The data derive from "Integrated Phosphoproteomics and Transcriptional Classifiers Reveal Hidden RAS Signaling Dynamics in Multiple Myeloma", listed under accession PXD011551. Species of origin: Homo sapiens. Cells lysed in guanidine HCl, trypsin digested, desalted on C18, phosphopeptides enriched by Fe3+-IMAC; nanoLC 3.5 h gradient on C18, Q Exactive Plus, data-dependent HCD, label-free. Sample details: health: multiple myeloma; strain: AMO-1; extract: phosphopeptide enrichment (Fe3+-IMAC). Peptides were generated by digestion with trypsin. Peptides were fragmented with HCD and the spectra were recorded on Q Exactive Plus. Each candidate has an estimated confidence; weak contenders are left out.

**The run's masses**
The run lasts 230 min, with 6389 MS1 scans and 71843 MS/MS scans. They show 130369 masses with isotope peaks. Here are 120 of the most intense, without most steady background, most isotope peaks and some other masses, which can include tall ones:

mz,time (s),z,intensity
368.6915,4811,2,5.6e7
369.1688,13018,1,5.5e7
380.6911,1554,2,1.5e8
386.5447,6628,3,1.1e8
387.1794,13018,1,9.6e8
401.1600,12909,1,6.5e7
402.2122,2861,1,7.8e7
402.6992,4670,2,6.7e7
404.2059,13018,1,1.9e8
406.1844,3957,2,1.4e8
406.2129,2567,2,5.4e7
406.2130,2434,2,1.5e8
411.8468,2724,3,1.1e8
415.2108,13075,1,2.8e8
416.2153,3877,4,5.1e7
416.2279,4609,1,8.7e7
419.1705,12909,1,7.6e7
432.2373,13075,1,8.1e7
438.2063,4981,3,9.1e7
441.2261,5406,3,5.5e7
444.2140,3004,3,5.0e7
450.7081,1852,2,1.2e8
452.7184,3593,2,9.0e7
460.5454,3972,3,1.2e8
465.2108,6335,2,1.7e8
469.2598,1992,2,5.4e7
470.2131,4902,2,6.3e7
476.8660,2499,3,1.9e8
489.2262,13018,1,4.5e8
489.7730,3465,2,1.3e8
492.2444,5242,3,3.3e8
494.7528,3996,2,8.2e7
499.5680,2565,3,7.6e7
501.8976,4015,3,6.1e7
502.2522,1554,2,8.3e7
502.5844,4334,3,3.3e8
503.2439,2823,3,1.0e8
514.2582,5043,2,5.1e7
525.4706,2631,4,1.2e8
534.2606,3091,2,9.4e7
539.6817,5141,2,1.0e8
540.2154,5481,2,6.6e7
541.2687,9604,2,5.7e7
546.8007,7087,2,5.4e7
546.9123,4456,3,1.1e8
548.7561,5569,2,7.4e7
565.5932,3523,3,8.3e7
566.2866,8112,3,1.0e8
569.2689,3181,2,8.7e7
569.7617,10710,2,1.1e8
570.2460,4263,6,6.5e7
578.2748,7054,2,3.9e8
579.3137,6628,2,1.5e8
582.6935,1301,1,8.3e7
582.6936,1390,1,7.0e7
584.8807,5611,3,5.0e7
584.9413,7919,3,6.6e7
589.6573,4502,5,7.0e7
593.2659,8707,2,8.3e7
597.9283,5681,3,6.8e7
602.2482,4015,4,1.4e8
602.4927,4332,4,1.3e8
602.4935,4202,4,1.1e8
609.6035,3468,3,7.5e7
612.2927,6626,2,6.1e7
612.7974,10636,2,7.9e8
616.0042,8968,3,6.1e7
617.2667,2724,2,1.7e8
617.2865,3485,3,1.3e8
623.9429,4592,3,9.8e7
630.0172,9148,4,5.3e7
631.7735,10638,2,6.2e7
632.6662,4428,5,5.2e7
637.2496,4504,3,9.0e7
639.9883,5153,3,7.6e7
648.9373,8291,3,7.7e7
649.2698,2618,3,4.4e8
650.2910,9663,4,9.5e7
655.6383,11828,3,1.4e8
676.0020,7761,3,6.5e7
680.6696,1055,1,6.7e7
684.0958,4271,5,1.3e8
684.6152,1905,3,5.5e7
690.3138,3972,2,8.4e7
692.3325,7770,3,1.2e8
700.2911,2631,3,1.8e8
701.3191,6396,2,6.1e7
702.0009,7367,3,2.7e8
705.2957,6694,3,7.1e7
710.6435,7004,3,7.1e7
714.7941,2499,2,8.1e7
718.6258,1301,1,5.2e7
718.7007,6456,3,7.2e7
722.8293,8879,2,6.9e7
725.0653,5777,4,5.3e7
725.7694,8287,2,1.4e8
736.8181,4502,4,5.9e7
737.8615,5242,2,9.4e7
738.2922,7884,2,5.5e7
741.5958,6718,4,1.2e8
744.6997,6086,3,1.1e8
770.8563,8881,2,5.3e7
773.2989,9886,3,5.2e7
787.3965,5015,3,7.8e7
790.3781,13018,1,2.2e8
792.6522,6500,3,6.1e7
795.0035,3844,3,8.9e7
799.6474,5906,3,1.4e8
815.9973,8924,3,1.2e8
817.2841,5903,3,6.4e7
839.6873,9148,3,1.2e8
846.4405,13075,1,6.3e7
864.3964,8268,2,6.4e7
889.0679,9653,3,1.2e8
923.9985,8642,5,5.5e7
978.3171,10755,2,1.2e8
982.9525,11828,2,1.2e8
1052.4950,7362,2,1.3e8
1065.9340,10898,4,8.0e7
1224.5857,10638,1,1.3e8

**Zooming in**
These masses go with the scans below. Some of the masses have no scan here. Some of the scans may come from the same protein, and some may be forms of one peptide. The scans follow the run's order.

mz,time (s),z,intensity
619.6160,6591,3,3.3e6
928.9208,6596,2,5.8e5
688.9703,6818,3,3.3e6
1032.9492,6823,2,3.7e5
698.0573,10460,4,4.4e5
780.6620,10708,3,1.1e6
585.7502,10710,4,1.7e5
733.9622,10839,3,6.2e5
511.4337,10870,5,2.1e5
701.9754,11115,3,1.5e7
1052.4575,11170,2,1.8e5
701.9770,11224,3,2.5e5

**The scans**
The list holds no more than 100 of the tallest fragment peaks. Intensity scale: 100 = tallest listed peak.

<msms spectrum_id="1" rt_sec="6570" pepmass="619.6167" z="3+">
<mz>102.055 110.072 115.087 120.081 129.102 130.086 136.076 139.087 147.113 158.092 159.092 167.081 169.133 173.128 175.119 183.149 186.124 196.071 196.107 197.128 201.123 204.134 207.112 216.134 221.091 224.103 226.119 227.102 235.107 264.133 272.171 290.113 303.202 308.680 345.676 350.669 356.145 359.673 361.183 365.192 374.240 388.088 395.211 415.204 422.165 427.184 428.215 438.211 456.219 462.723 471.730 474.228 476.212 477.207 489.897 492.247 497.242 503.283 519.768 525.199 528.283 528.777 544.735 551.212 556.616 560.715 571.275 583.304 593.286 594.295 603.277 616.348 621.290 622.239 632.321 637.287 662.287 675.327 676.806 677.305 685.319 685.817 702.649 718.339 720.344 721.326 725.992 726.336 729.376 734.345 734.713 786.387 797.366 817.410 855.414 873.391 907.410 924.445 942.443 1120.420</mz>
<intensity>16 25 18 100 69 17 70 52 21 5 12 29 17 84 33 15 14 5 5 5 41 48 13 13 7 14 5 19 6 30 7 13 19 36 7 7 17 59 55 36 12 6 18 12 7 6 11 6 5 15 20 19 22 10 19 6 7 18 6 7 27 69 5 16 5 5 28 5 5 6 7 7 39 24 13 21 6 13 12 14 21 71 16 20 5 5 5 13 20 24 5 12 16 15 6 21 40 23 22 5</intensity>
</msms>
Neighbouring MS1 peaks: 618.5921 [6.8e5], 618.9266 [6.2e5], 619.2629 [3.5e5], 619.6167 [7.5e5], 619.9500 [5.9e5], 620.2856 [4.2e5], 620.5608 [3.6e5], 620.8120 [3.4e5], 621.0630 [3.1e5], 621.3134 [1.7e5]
Hits:
* FSKEEPVSS[Phospho]GPEEAVGK | very likely, 90%
* FSKEEPVS[Phospho]SGPEEAVGK | long shot, 10%
Same sequence; the site is what is uncertain.
Assignments for the first candidate: 147.113 -> y1, 204.134 -> y2, 303.202 -> y3, 374.240 -> y4, 503.283 -> y5, 632.321 -> y6, 729.376 -> y7, 365.192 -> y7^2, 477.207 -> y9^2, 235.107 -> b2, 492.247 -> b4, 621.290 -> b5, 718.339 -> b6, 359.673 -> b6^2, 817.410 -> b7, 129.102 -> y1-H2O, 130.086 -> y1-NH3, 186.124 -> y2-H2O, 855.414 -> y9-H3PO4, 428.215 -> y9-H3PO4^2, 942.443 -> y10-H3PO4, 471.730 -> y10-H3PO4^2, 603.277 -> b5-H2O, 350.669 -> b6-H2O^2, 207.112 -> a2, 356.145 -> EEP internal, 427.184 -> PEEA internal, 102.055 -> immonium E, 120.081 -> immonium F

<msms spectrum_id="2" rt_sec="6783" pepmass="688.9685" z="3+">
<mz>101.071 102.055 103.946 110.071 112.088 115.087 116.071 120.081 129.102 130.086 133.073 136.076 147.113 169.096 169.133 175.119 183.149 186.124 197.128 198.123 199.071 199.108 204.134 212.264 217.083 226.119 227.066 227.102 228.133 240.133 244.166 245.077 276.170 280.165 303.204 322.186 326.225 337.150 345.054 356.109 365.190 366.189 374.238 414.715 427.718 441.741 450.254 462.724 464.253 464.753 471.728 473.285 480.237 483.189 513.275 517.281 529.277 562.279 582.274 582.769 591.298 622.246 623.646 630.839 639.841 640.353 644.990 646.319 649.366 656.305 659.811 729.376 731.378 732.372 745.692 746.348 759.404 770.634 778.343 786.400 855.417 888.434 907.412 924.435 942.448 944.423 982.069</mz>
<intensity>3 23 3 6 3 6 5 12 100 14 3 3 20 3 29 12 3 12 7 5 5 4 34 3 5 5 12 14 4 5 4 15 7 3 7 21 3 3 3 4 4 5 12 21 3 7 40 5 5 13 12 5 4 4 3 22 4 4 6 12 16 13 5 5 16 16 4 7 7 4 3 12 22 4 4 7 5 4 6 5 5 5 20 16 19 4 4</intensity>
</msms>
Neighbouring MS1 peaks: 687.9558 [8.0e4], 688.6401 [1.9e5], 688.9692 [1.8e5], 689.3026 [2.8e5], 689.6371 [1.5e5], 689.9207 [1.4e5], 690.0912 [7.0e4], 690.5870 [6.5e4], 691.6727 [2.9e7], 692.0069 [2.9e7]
Compared with scan 1, this peptide measures about 208.06 Da heavier. The peaks in common include that scan's y1, y2, y3, y4, y7 and y7^2.
Hits:
* KFS[Phospho]KEEPVSS[Phospho]GPEEAVGK | very likely, 85%
* KFS[Phospho]KEEPVS[Phospho]SGPEEAVGK | long shot, 15%
Same sequence; the site is what is uncertain.
Assignments for the first candidate: 147.113 -> y1, 204.134 -> y2, 303.204 -> y3, 374.238 -> y4, 729.376 -> y7, 365.190 -> y7^2, 786.400 -> y8, 276.170 -> b2, 129.102 -> y1-H2O, 130.086 -> y1-NH3, 186.124 -> y2-H2O, 855.417 -> y9-H3PO4, 942.448 -> y10-H3PO4, 471.728 -> y10-H3PO4^2, 473.285 -> b4-H3PO4, 731.378 -> b6-H3PO4, 366.189 -> b6-H3PO4^2, 414.715 -> b7-H3PO4^2, 464.253 -> b8-H3PO4^2, 656.305 -> p-H3PO4^3, 228.133 -> AVG internal, 102.055 -> immonium E, 120.081 -> immonium F

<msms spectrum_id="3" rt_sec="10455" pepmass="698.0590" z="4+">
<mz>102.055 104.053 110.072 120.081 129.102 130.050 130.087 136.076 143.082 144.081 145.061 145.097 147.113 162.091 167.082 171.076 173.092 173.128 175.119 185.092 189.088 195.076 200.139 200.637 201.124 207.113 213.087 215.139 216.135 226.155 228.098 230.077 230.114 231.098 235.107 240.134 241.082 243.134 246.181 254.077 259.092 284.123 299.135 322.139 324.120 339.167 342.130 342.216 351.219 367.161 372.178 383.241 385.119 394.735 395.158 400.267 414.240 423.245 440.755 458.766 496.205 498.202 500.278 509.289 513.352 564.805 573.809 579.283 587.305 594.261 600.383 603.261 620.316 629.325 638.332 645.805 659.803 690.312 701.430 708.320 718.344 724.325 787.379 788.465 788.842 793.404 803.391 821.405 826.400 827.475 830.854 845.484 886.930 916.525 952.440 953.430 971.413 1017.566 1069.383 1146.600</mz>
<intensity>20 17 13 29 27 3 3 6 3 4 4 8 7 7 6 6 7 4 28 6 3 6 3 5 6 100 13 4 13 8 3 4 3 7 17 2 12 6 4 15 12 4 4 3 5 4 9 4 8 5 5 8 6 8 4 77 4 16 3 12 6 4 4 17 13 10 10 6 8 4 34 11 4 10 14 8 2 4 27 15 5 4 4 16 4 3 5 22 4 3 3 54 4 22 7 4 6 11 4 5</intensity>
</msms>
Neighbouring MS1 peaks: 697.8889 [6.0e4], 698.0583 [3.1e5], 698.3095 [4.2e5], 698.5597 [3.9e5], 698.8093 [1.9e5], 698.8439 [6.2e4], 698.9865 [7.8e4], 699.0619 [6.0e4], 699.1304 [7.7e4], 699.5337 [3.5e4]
Hits:
* SFSKEELMS[Phospho]S[Phospho]DLEETAGSTSIPKR | near certain, 99%
Assignments: 175.119 -> y1, 400.267 -> y3, 200.637 -> y3^2, 513.352 -> y4, 600.383 -> y5, 701.430 -> y6, 351.219 -> y6^2, 788.465 -> y7, 394.735 -> y7^2, 845.484 -> y8, 423.245 -> y8^2, 916.525 -> y9, 458.766 -> y9^2, 1017.566 -> y10, 509.289 -> y10^2, 1146.600 -> y11, 573.809 -> y11^2, 638.332 -> y12^2, 235.107 -> b2, 322.139 -> b3, 579.283 -> b5, 708.320 -> b6, 821.405 -> b7, 952.440 -> b8, 383.241 -> y3-NH3, 342.216 -> y6-H2O^2, 827.475 -> y8-H2O, 414.240 -> y8-H2O^2, 500.278 -> y10-H2O^2, 564.805 -> y11-H2O^2, 629.325 -> y12-H2O^2, 690.312 -> b6-H2O, 803.391 -> b7-H2O, 207.113 -> a2, 145.061 -> GS internal, 145.097 -> TA-CO internal, 171.076 -> ST-H2O internal, 173.092 -> TA internal, 173.128 -> SI-CO internal, 189.088 -> ST internal, 201.124 -> SI internal, 213.087 -> ET-H2O internal, 215.139 -> EL-CO internal, 216.135 -> SK internal, 226.155 -> PK internal, 230.114 -> TAG internal, 231.098 -> ET internal, 241.082 -> EE-H2O internal, 243.134 -> EL internal, 259.092 -> EE internal, 372.178 -> EEL internal, 102.055 -> immonium E, 104.053 -> immonium M, 120.081 -> immonium F

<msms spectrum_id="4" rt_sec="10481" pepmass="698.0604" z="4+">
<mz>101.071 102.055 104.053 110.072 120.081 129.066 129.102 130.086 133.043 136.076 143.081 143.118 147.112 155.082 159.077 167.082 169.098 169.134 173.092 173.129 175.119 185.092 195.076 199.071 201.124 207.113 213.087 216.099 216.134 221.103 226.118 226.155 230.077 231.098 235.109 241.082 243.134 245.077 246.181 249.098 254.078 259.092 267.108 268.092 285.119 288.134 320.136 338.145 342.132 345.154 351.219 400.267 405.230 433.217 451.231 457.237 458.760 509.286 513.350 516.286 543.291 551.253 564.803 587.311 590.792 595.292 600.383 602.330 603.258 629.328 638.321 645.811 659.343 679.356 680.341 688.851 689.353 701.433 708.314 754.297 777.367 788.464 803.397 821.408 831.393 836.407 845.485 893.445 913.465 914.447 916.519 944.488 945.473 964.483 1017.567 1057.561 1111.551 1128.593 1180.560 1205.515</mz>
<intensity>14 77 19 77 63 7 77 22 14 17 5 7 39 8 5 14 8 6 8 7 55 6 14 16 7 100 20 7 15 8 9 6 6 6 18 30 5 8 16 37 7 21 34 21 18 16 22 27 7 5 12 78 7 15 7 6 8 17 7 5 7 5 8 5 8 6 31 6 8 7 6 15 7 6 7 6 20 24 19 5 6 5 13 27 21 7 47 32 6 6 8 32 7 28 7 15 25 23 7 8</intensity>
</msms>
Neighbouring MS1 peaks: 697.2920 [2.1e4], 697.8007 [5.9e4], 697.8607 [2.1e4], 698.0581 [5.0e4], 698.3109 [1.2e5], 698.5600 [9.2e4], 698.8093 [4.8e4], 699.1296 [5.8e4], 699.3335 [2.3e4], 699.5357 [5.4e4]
The same precursor as scan 3 and at about the same time. Recurring here: scan 3's y6, y6^2, y7, y8, y9, y9^2, y10 and y10^2.
Hits:
* SFSKEELMS[Phospho]S[Phospho]DLEETAGSTSIPKR | likely, 80%
Assignments: 175.119 -> y1, 400.267 -> y3, 513.350 -> y4, 600.383 -> y5, 701.433 -> y6, 351.219 -> y6^2, 788.464 -> y7, 845.485 -> y8, 916.519 -> y9, 458.760 -> y9^2, 1017.567 -> y10, 509.286 -> y10^2, 235.109 -> b2, 708.314 -> b6, 821.408 -> b7, 1128.593 -> y11-H2O, 564.803 -> y11-H2O^2, 629.328 -> y12-H2O^2, 803.397 -> b7-H2O, 207.113 -> a2, 216.099 -> AGS internal, 102.055 -> immonium E, 104.053 -> immonium M, 120.081 -> immonium F

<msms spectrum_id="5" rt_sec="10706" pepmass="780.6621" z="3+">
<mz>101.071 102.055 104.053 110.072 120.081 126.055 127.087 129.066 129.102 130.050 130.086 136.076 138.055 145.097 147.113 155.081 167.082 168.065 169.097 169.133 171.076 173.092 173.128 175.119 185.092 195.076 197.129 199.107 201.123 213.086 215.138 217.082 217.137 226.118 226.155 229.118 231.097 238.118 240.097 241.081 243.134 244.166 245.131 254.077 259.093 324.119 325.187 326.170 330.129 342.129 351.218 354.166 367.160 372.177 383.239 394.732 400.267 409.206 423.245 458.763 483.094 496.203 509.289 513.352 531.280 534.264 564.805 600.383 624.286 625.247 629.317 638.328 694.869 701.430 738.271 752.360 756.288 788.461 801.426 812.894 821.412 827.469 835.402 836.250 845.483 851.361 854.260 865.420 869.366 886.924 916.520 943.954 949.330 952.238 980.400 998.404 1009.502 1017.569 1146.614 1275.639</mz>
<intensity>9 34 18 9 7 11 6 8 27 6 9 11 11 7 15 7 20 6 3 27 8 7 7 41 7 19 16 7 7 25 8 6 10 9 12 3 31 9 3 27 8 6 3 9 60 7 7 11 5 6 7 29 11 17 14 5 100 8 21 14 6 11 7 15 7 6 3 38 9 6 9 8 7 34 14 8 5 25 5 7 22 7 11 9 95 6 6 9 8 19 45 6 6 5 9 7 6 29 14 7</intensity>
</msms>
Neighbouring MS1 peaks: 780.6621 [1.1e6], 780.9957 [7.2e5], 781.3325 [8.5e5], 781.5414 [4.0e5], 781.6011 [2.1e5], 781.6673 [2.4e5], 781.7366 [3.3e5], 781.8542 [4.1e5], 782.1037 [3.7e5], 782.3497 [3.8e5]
Relative to scan 3, this peptide measures about 449.24 Da lighter. The peaks in common include scan 3's y8, y8^2, y9, y9^2, y10, y10^2, y11 and y12^2.
Hits:
* EELMS[Phospho]S[Phospho]DLEETAGSTSIPKR | near certain, 99%
Assignments: 175.119 -> y1, 400.267 -> y3, 513.352 -> y4, 600.383 -> y5, 701.430 -> y6, 351.218 -> y6^2, 788.461 -> y7, 394.732 -> y7^2, 845.483 -> y8, 423.245 -> y8^2, 916.520 -> y9, 458.763 -> y9^2, 1017.569 -> y10, 509.289 -> y10^2, 1146.614 -> y11, 638.328 -> y12^2, 694.869 -> y13^2, 259.093 -> b2, 372.177 -> b3, 952.238 -> b7, 383.239 -> y3-NH3, 827.469 -> y8-H2O, 564.805 -> y11-H2O^2, 241.081 -> b2-H2O, 354.166 -> b3-H2O, 854.260 -> b7-H3PO4, 102.055 -> a1, 231.097 -> a2, 101.071 -> AG-CO internal, 129.066 -> AG internal, 145.097 -> TA-CO internal, 155.081 -> TA-H2O internal, 173.092 -> TA internal, 173.128 -> SI-CO internal, 201.123 -> SI internal, 215.138 -> EL-CO internal, 217.137 -> LM-CO internal, 226.155 -> PK internal, 229.118 -> DL internal, 243.134 -> EL internal, 245.131 -> LM internal, 104.053 -> immonium M

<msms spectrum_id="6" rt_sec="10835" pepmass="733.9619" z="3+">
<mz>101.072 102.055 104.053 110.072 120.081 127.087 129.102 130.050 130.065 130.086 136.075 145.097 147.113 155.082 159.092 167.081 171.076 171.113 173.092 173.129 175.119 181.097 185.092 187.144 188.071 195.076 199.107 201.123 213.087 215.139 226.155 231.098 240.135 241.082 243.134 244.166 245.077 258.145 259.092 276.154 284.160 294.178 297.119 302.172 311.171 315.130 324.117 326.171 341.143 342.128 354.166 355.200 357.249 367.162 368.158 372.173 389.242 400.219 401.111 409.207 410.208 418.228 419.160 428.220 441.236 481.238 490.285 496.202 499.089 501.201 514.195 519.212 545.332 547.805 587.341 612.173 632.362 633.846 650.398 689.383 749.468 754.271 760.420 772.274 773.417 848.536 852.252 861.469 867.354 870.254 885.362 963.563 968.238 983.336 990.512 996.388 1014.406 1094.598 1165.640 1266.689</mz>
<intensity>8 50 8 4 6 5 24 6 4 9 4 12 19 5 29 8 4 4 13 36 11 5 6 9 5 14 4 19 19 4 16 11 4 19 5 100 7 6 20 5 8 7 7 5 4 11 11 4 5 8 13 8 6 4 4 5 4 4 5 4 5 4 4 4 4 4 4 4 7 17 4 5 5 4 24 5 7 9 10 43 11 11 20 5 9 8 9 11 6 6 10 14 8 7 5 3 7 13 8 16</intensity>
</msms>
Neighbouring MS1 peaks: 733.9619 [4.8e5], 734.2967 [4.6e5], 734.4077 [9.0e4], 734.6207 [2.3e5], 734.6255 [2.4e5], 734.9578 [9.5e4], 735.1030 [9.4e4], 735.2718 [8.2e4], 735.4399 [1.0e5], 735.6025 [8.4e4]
Hits:
* EELM[Oxidation]S[Phospho]S[Phospho]DLEETAGSTSIPK | near certain, 99%
Assignments: 147.113 -> y1, 244.166 -> y2, 357.249 -> y3, 545.332 -> y5, 632.362 -> y6, 689.383 -> y7, 760.420 -> y8, 861.469 -> y9, 990.512 -> y10, 259.092 -> b2, 372.173 -> b3, 519.212 -> b4, 968.238 -> b7, 129.102 -> y1-H2O, 130.086 -> y1-NH3, 226.155 -> y2-H2O, 241.082 -> b2-H2O, 354.166 -> b3-H2O, 501.201 -> b4-H2O, 870.254 -> b7-H3PO4, 983.336 -> b8-H3PO4, 102.055 -> a1, 231.098 -> a2, 284.160 -> TSI-H2O internal, 302.172 -> TSI internal, 104.053 -> immonium M

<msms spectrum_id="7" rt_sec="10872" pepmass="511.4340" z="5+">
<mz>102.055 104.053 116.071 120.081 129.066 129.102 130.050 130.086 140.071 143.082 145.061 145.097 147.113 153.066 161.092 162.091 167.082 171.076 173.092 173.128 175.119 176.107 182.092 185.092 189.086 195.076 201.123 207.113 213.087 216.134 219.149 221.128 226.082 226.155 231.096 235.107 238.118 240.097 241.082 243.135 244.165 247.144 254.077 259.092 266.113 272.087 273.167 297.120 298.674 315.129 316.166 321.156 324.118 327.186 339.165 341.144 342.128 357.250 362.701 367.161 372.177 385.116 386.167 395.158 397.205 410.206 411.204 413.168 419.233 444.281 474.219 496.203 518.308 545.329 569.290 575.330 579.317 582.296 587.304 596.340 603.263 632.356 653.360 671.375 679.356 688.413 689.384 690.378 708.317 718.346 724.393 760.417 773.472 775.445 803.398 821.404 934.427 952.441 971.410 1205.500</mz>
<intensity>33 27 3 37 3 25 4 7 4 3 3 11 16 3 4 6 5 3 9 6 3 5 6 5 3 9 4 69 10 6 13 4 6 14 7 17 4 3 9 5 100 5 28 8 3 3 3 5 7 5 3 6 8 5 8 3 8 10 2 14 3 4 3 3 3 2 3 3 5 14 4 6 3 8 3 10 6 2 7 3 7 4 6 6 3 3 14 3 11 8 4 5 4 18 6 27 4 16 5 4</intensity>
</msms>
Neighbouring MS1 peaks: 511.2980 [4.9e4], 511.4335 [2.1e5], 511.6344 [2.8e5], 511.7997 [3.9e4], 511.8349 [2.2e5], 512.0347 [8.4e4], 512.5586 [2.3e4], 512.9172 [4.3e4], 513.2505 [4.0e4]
Hits:
* SFSKEELMSS[Phospho]DLEETAGSTSIPK | toss-up, 40%
* SFSKEELMSSDLEET[Phospho]AGSTSIPK | toss-up, 40%
* SFSKEELMS[Phospho]SDLEETAGSTSIPK | long shot, 20%
Same sequence; the site is what is uncertain.
Assignments for the first candidate: 147.113 -> y1, 244.165 -> y2, 357.250 -> y3, 444.281 -> y4, 545.329 -> y5, 273.167 -> y5^2, 632.356 -> y6, 689.384 -> y7, 760.417 -> y8, 235.107 -> b2, 708.317 -> b6, 821.404 -> b7, 411.204 -> b7^2, 952.441 -> b8, 129.102 -> y1-H2O, 130.086 -> y1-NH3, 226.155 -> y2-H2O, 671.375 -> y7-H2O, 803.398 -> b7-H2O, 934.427 -> b8-H2O, 207.113 -> a2, 129.066 -> AG internal, 145.061 -> GS internal, 145.097 -> TA-CO internal, 161.092 -> ST-CO internal, 171.076 -> ST-H2O internal, 173.092 -> TA internal, 173.128 -> SI-CO internal, 189.086 -> ST internal, 201.123 -> SI internal, 213.087 -> ET-H2O internal, 216.134 -> SK internal, 231.096 -> ET internal, 241.082 -> EE-H2O internal, 243.135 -> EL internal, 259.092 -> EE internal, 372.177 -> EEL internal, 474.219 -> SKEE internal, 102.055 -> immonium E, 104.053 -> immonium M, 120.081 -> immonium F

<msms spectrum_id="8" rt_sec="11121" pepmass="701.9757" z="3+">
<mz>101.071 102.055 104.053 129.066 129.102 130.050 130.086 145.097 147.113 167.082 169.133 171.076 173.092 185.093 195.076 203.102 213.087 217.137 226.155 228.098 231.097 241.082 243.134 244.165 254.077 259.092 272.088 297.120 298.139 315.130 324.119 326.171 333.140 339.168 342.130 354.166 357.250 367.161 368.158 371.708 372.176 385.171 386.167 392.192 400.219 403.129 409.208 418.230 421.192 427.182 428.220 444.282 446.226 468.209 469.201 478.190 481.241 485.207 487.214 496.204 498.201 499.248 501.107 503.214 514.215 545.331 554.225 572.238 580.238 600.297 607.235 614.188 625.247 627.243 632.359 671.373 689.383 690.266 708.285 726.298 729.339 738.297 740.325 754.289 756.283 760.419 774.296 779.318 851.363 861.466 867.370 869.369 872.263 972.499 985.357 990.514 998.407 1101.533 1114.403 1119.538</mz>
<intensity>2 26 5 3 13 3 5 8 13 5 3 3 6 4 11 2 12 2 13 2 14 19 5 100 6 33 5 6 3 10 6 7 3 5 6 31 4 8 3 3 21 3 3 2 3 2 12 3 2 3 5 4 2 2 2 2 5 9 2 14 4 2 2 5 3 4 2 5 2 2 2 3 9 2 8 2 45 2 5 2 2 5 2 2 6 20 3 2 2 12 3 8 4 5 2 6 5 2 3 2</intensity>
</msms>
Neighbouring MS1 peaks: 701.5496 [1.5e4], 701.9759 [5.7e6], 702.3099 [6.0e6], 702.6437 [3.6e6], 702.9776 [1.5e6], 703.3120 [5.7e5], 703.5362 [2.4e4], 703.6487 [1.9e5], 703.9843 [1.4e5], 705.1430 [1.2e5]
Compared with scan 6, this peptide measures about 95.96 Da lighter. Recurring here: that scan's y2, y3, y5, y6, y7, y8, y9 and y10. Moved by the same mass: that scan's b7 to 872.263.
Hits:
* EELMSS[Phospho]DLEETAGSTSIPK | toss-up, 60%
* EELMS[Phospho]SDLEETAGSTSIPK | toss-up, 40%
Same sequence; the site is what is uncertain.
Assignments for the first candidate: 147.113 -> y1, 244.165 -> y2, 357.250 -> y3, 444.282 -> y4, 545.331 -> y5, 632.359 -> y6, 689.383 -> y7, 760.419 -> y8, 861.466 -> y9, 990.514 -> y10, 1119.538 -> y11, 259.092 -> b2, 372.176 -> b3, 503.214 -> b4, 872.263 -> b7, 985.357 -> b8, 1114.403 -> b9, 129.102 -> y1-H2O, 130.086 -> y1-NH3, 226.155 -> y2-H2O, 671.373 -> y7-H2O, 371.708 -> y8-H2O^2, 972.499 -> y10-H2O, 1101.533 -> y11-H2O, 241.082 -> b2-H2O, 354.166 -> b3-H2O, 485.207 -> b4-H2O, 572.238 -> b5-H2O, 774.296 -> b7-H3PO4, 102.055 -> a1, 231.097 -> a2, 101.071 -> AG-CO internal, 129.066 -> AG internal, 145.097 -> TA-CO internal, 173.092 -> TA internal, 243.134 -> EL internal, 333.140 -> GSTS internal, 501.107 -> MSS[Phospho]D internal, 104.053 -> immonium M

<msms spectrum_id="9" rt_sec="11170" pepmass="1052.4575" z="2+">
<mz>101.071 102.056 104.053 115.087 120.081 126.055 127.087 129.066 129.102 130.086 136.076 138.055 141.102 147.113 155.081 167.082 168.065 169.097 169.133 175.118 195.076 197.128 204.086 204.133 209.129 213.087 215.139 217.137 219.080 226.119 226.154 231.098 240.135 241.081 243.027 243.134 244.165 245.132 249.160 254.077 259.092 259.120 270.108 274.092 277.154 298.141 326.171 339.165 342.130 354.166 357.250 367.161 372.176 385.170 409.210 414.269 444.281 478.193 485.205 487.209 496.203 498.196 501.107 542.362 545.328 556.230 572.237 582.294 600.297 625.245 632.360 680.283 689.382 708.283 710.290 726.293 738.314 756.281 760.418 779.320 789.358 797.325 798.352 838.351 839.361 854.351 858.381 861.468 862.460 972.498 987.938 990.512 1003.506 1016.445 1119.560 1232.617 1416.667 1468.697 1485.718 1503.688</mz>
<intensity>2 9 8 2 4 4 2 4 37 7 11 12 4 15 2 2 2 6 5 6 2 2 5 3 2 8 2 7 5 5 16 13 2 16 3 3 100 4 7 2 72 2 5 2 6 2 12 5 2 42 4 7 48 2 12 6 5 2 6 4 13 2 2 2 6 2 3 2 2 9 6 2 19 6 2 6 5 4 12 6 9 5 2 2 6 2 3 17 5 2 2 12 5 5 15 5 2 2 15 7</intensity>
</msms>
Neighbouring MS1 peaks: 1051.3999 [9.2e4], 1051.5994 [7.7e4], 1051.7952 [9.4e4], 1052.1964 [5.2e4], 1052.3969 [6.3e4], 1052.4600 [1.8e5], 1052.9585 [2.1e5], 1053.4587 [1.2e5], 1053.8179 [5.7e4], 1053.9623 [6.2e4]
Against scan 6, this peptide measures about 95.96 Da lighter. Recurring here: that scan's y2, y3, y5, y6, y7, y8, y9 and y10.
Hits:
* EELMSS[Phospho]DLEETAGSTSIPK | toss-up, 50%
* EELMS[Phospho]SDLEETAGSTSIPK | toss-up, 45%
Same sequence; the site is what is uncertain.
Assignments for the first candidate: 147.113 -> y1, 244.165 -> y2, 357.250 -> y3, 444.281 -> y4, 545.328 -> y5, 632.360 -> y6, 689.382 -> y7, 760.418 -> y8, 861.468 -> y9, 990.512 -> y10, 1119.560 -> y11, 987.938 -> y18^2, 259.092 -> b2, 372.176 -> b3, 129.102 -> y1-H2O, 130.086 -> y1-NH3, 226.154 -> y2-H2O, 972.498 -> y10-H2O, 241.081 -> b2-H2O, 354.166 -> b3-H2O, 485.205 -> b4-H2O, 572.237 -> b5-H2O, 102.056 -> a1, 231.098 -> a2, 101.071 -> AG-CO internal, 129.066 -> AG internal, 215.139 -> EL-CO internal, 217.137 -> LM-CO internal, 219.080 -> MS internal, 243.134 -> EL internal, 245.132 -> LM internal, 501.107 -> MSS[Phospho]D internal, 104.053 -> immonium M

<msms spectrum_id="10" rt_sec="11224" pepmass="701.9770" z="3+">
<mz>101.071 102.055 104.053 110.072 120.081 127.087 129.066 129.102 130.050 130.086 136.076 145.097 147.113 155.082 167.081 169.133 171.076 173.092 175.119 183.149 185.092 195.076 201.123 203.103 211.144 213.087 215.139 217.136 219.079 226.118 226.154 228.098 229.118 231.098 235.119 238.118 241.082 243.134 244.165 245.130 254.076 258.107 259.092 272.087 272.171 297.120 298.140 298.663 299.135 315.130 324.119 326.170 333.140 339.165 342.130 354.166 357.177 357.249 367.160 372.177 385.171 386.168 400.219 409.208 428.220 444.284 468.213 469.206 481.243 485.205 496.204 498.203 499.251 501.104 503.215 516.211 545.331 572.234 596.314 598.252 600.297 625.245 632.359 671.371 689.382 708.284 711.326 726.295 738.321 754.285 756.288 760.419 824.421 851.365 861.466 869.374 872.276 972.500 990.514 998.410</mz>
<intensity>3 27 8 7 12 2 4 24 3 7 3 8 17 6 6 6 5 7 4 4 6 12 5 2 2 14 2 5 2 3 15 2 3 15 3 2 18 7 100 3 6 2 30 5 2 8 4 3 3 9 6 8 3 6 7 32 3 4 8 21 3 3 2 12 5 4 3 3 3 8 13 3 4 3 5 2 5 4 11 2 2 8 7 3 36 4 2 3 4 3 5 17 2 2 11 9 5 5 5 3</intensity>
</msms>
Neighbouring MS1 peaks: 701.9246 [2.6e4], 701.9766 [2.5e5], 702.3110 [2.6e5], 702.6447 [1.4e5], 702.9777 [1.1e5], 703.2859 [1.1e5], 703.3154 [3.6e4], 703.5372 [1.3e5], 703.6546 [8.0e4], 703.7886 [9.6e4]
Against scan 6, the neutral mass is about 95.95 Da lighter. Recurring here: scan 6's y2, y3, y5, y6, y7, y8, y9 and y10. Shifted by that mass: that scan's b7 to 872.276.
Hits:
* EELMSS[Phospho]DLEETAGSTSIPK | likely, 65%
* EELMS[Phospho]SDLEETAGSTSIPK | long shot, 35%
Same sequence; the site is what is uncertain.
Assignments for the first candidate: 147.113 -> y1, 244.165 -> y2, 357.249 -> y3, 444.284 -> y4, 545.331 -> y5, 632.359 -> y6, 689.382 -> y7, 760.419 -> y8, 861.466 -> y9, 990.514 -> y10, 259.092 -> b2, 372.177 -> b3, 503.215 -> b4, 872.276 -> b7, 129.102 -> y1-H2O, 130.086 -> y1-NH3, 226.154 -> y2-H2O, 671.371 -> y7-H2O, 972.500 -> y10-H2O, 241.082 -> b2-H2O, 354.166 -> b3-H2O, 485.205 -> b4-H2O, 572.234 -> b5-H2O, 102.055 -> a1, 231.098 -> a2, 101.071 -> AG-CO internal, 129.066 -> AG internal, 145.097 -> TA-CO internal, 155.082 -> TA-H2O internal, 173.092 -> TA internal, 183.149 -> IP-CO internal, 201.123 -> SI internal, 211.144 -> IP internal, 215.139 -> EL-CO internal, 217.136 -> LM-CO internal, 219.079 -> MS internal, 229.118 -> DL internal, 243.134 -> EL internal, 245.130 -> LM internal, 333.140 -> GSTS internal, 501.104 -> MSS[Phospho]D internal, 104.053 -> immonium M

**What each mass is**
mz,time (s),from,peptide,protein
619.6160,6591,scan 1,FSKEEPVSS[Phospho]GPEEAVGK (site uncertain),NOP56
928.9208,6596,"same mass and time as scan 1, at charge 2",FSKEEPVSS[Phospho]GPEEAVGK (site uncertain),NOP56
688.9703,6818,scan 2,KFS[Phospho]KEEPVSS[Phospho]GPEEAVGK (site uncertain),NOP56
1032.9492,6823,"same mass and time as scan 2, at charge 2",KFS[Phospho]KEEPVSS[Phospho]GPEEAVGK (site uncertain),NOP56
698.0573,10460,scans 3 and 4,SFSKEELMS[Phospho]S[Phospho]DLEETAGSTSIPKR,NOP56
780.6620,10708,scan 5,EELMS[Phospho]S[Phospho]DLEETAGSTSIPKR,NOP56
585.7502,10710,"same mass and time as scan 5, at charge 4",EELMS[Phospho]S[Phospho]DLEETAGSTSIPKR,NOP56
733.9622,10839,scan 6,EELM[Oxidation]S[Phospho]S[Phospho]DLEETAGSTSIPK,NOP56
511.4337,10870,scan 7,SFSKEELMSS[Phospho]DLEETAGSTSIPK (site uncertain),NOP56
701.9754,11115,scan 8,EELMSS[Phospho]DLEETAGSTSIPK (site uncertain),NOP56
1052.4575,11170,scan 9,EELMSS[Phospho]DLEETAGSTSIPK (site uncertain),NOP56
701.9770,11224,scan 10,EELMSS[Phospho]DLEETAGSTSIPK (site uncertain),NOP56

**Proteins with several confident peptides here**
- Scans 1, 2, 3, 5, 6, 7, 8, 9 and 10: 6 peptides of Nucleolar protein 56 (NOP56, O00567). These scans cover residues 511-534 and 561-578 of its 594 residues. Scan 4 may belong here too.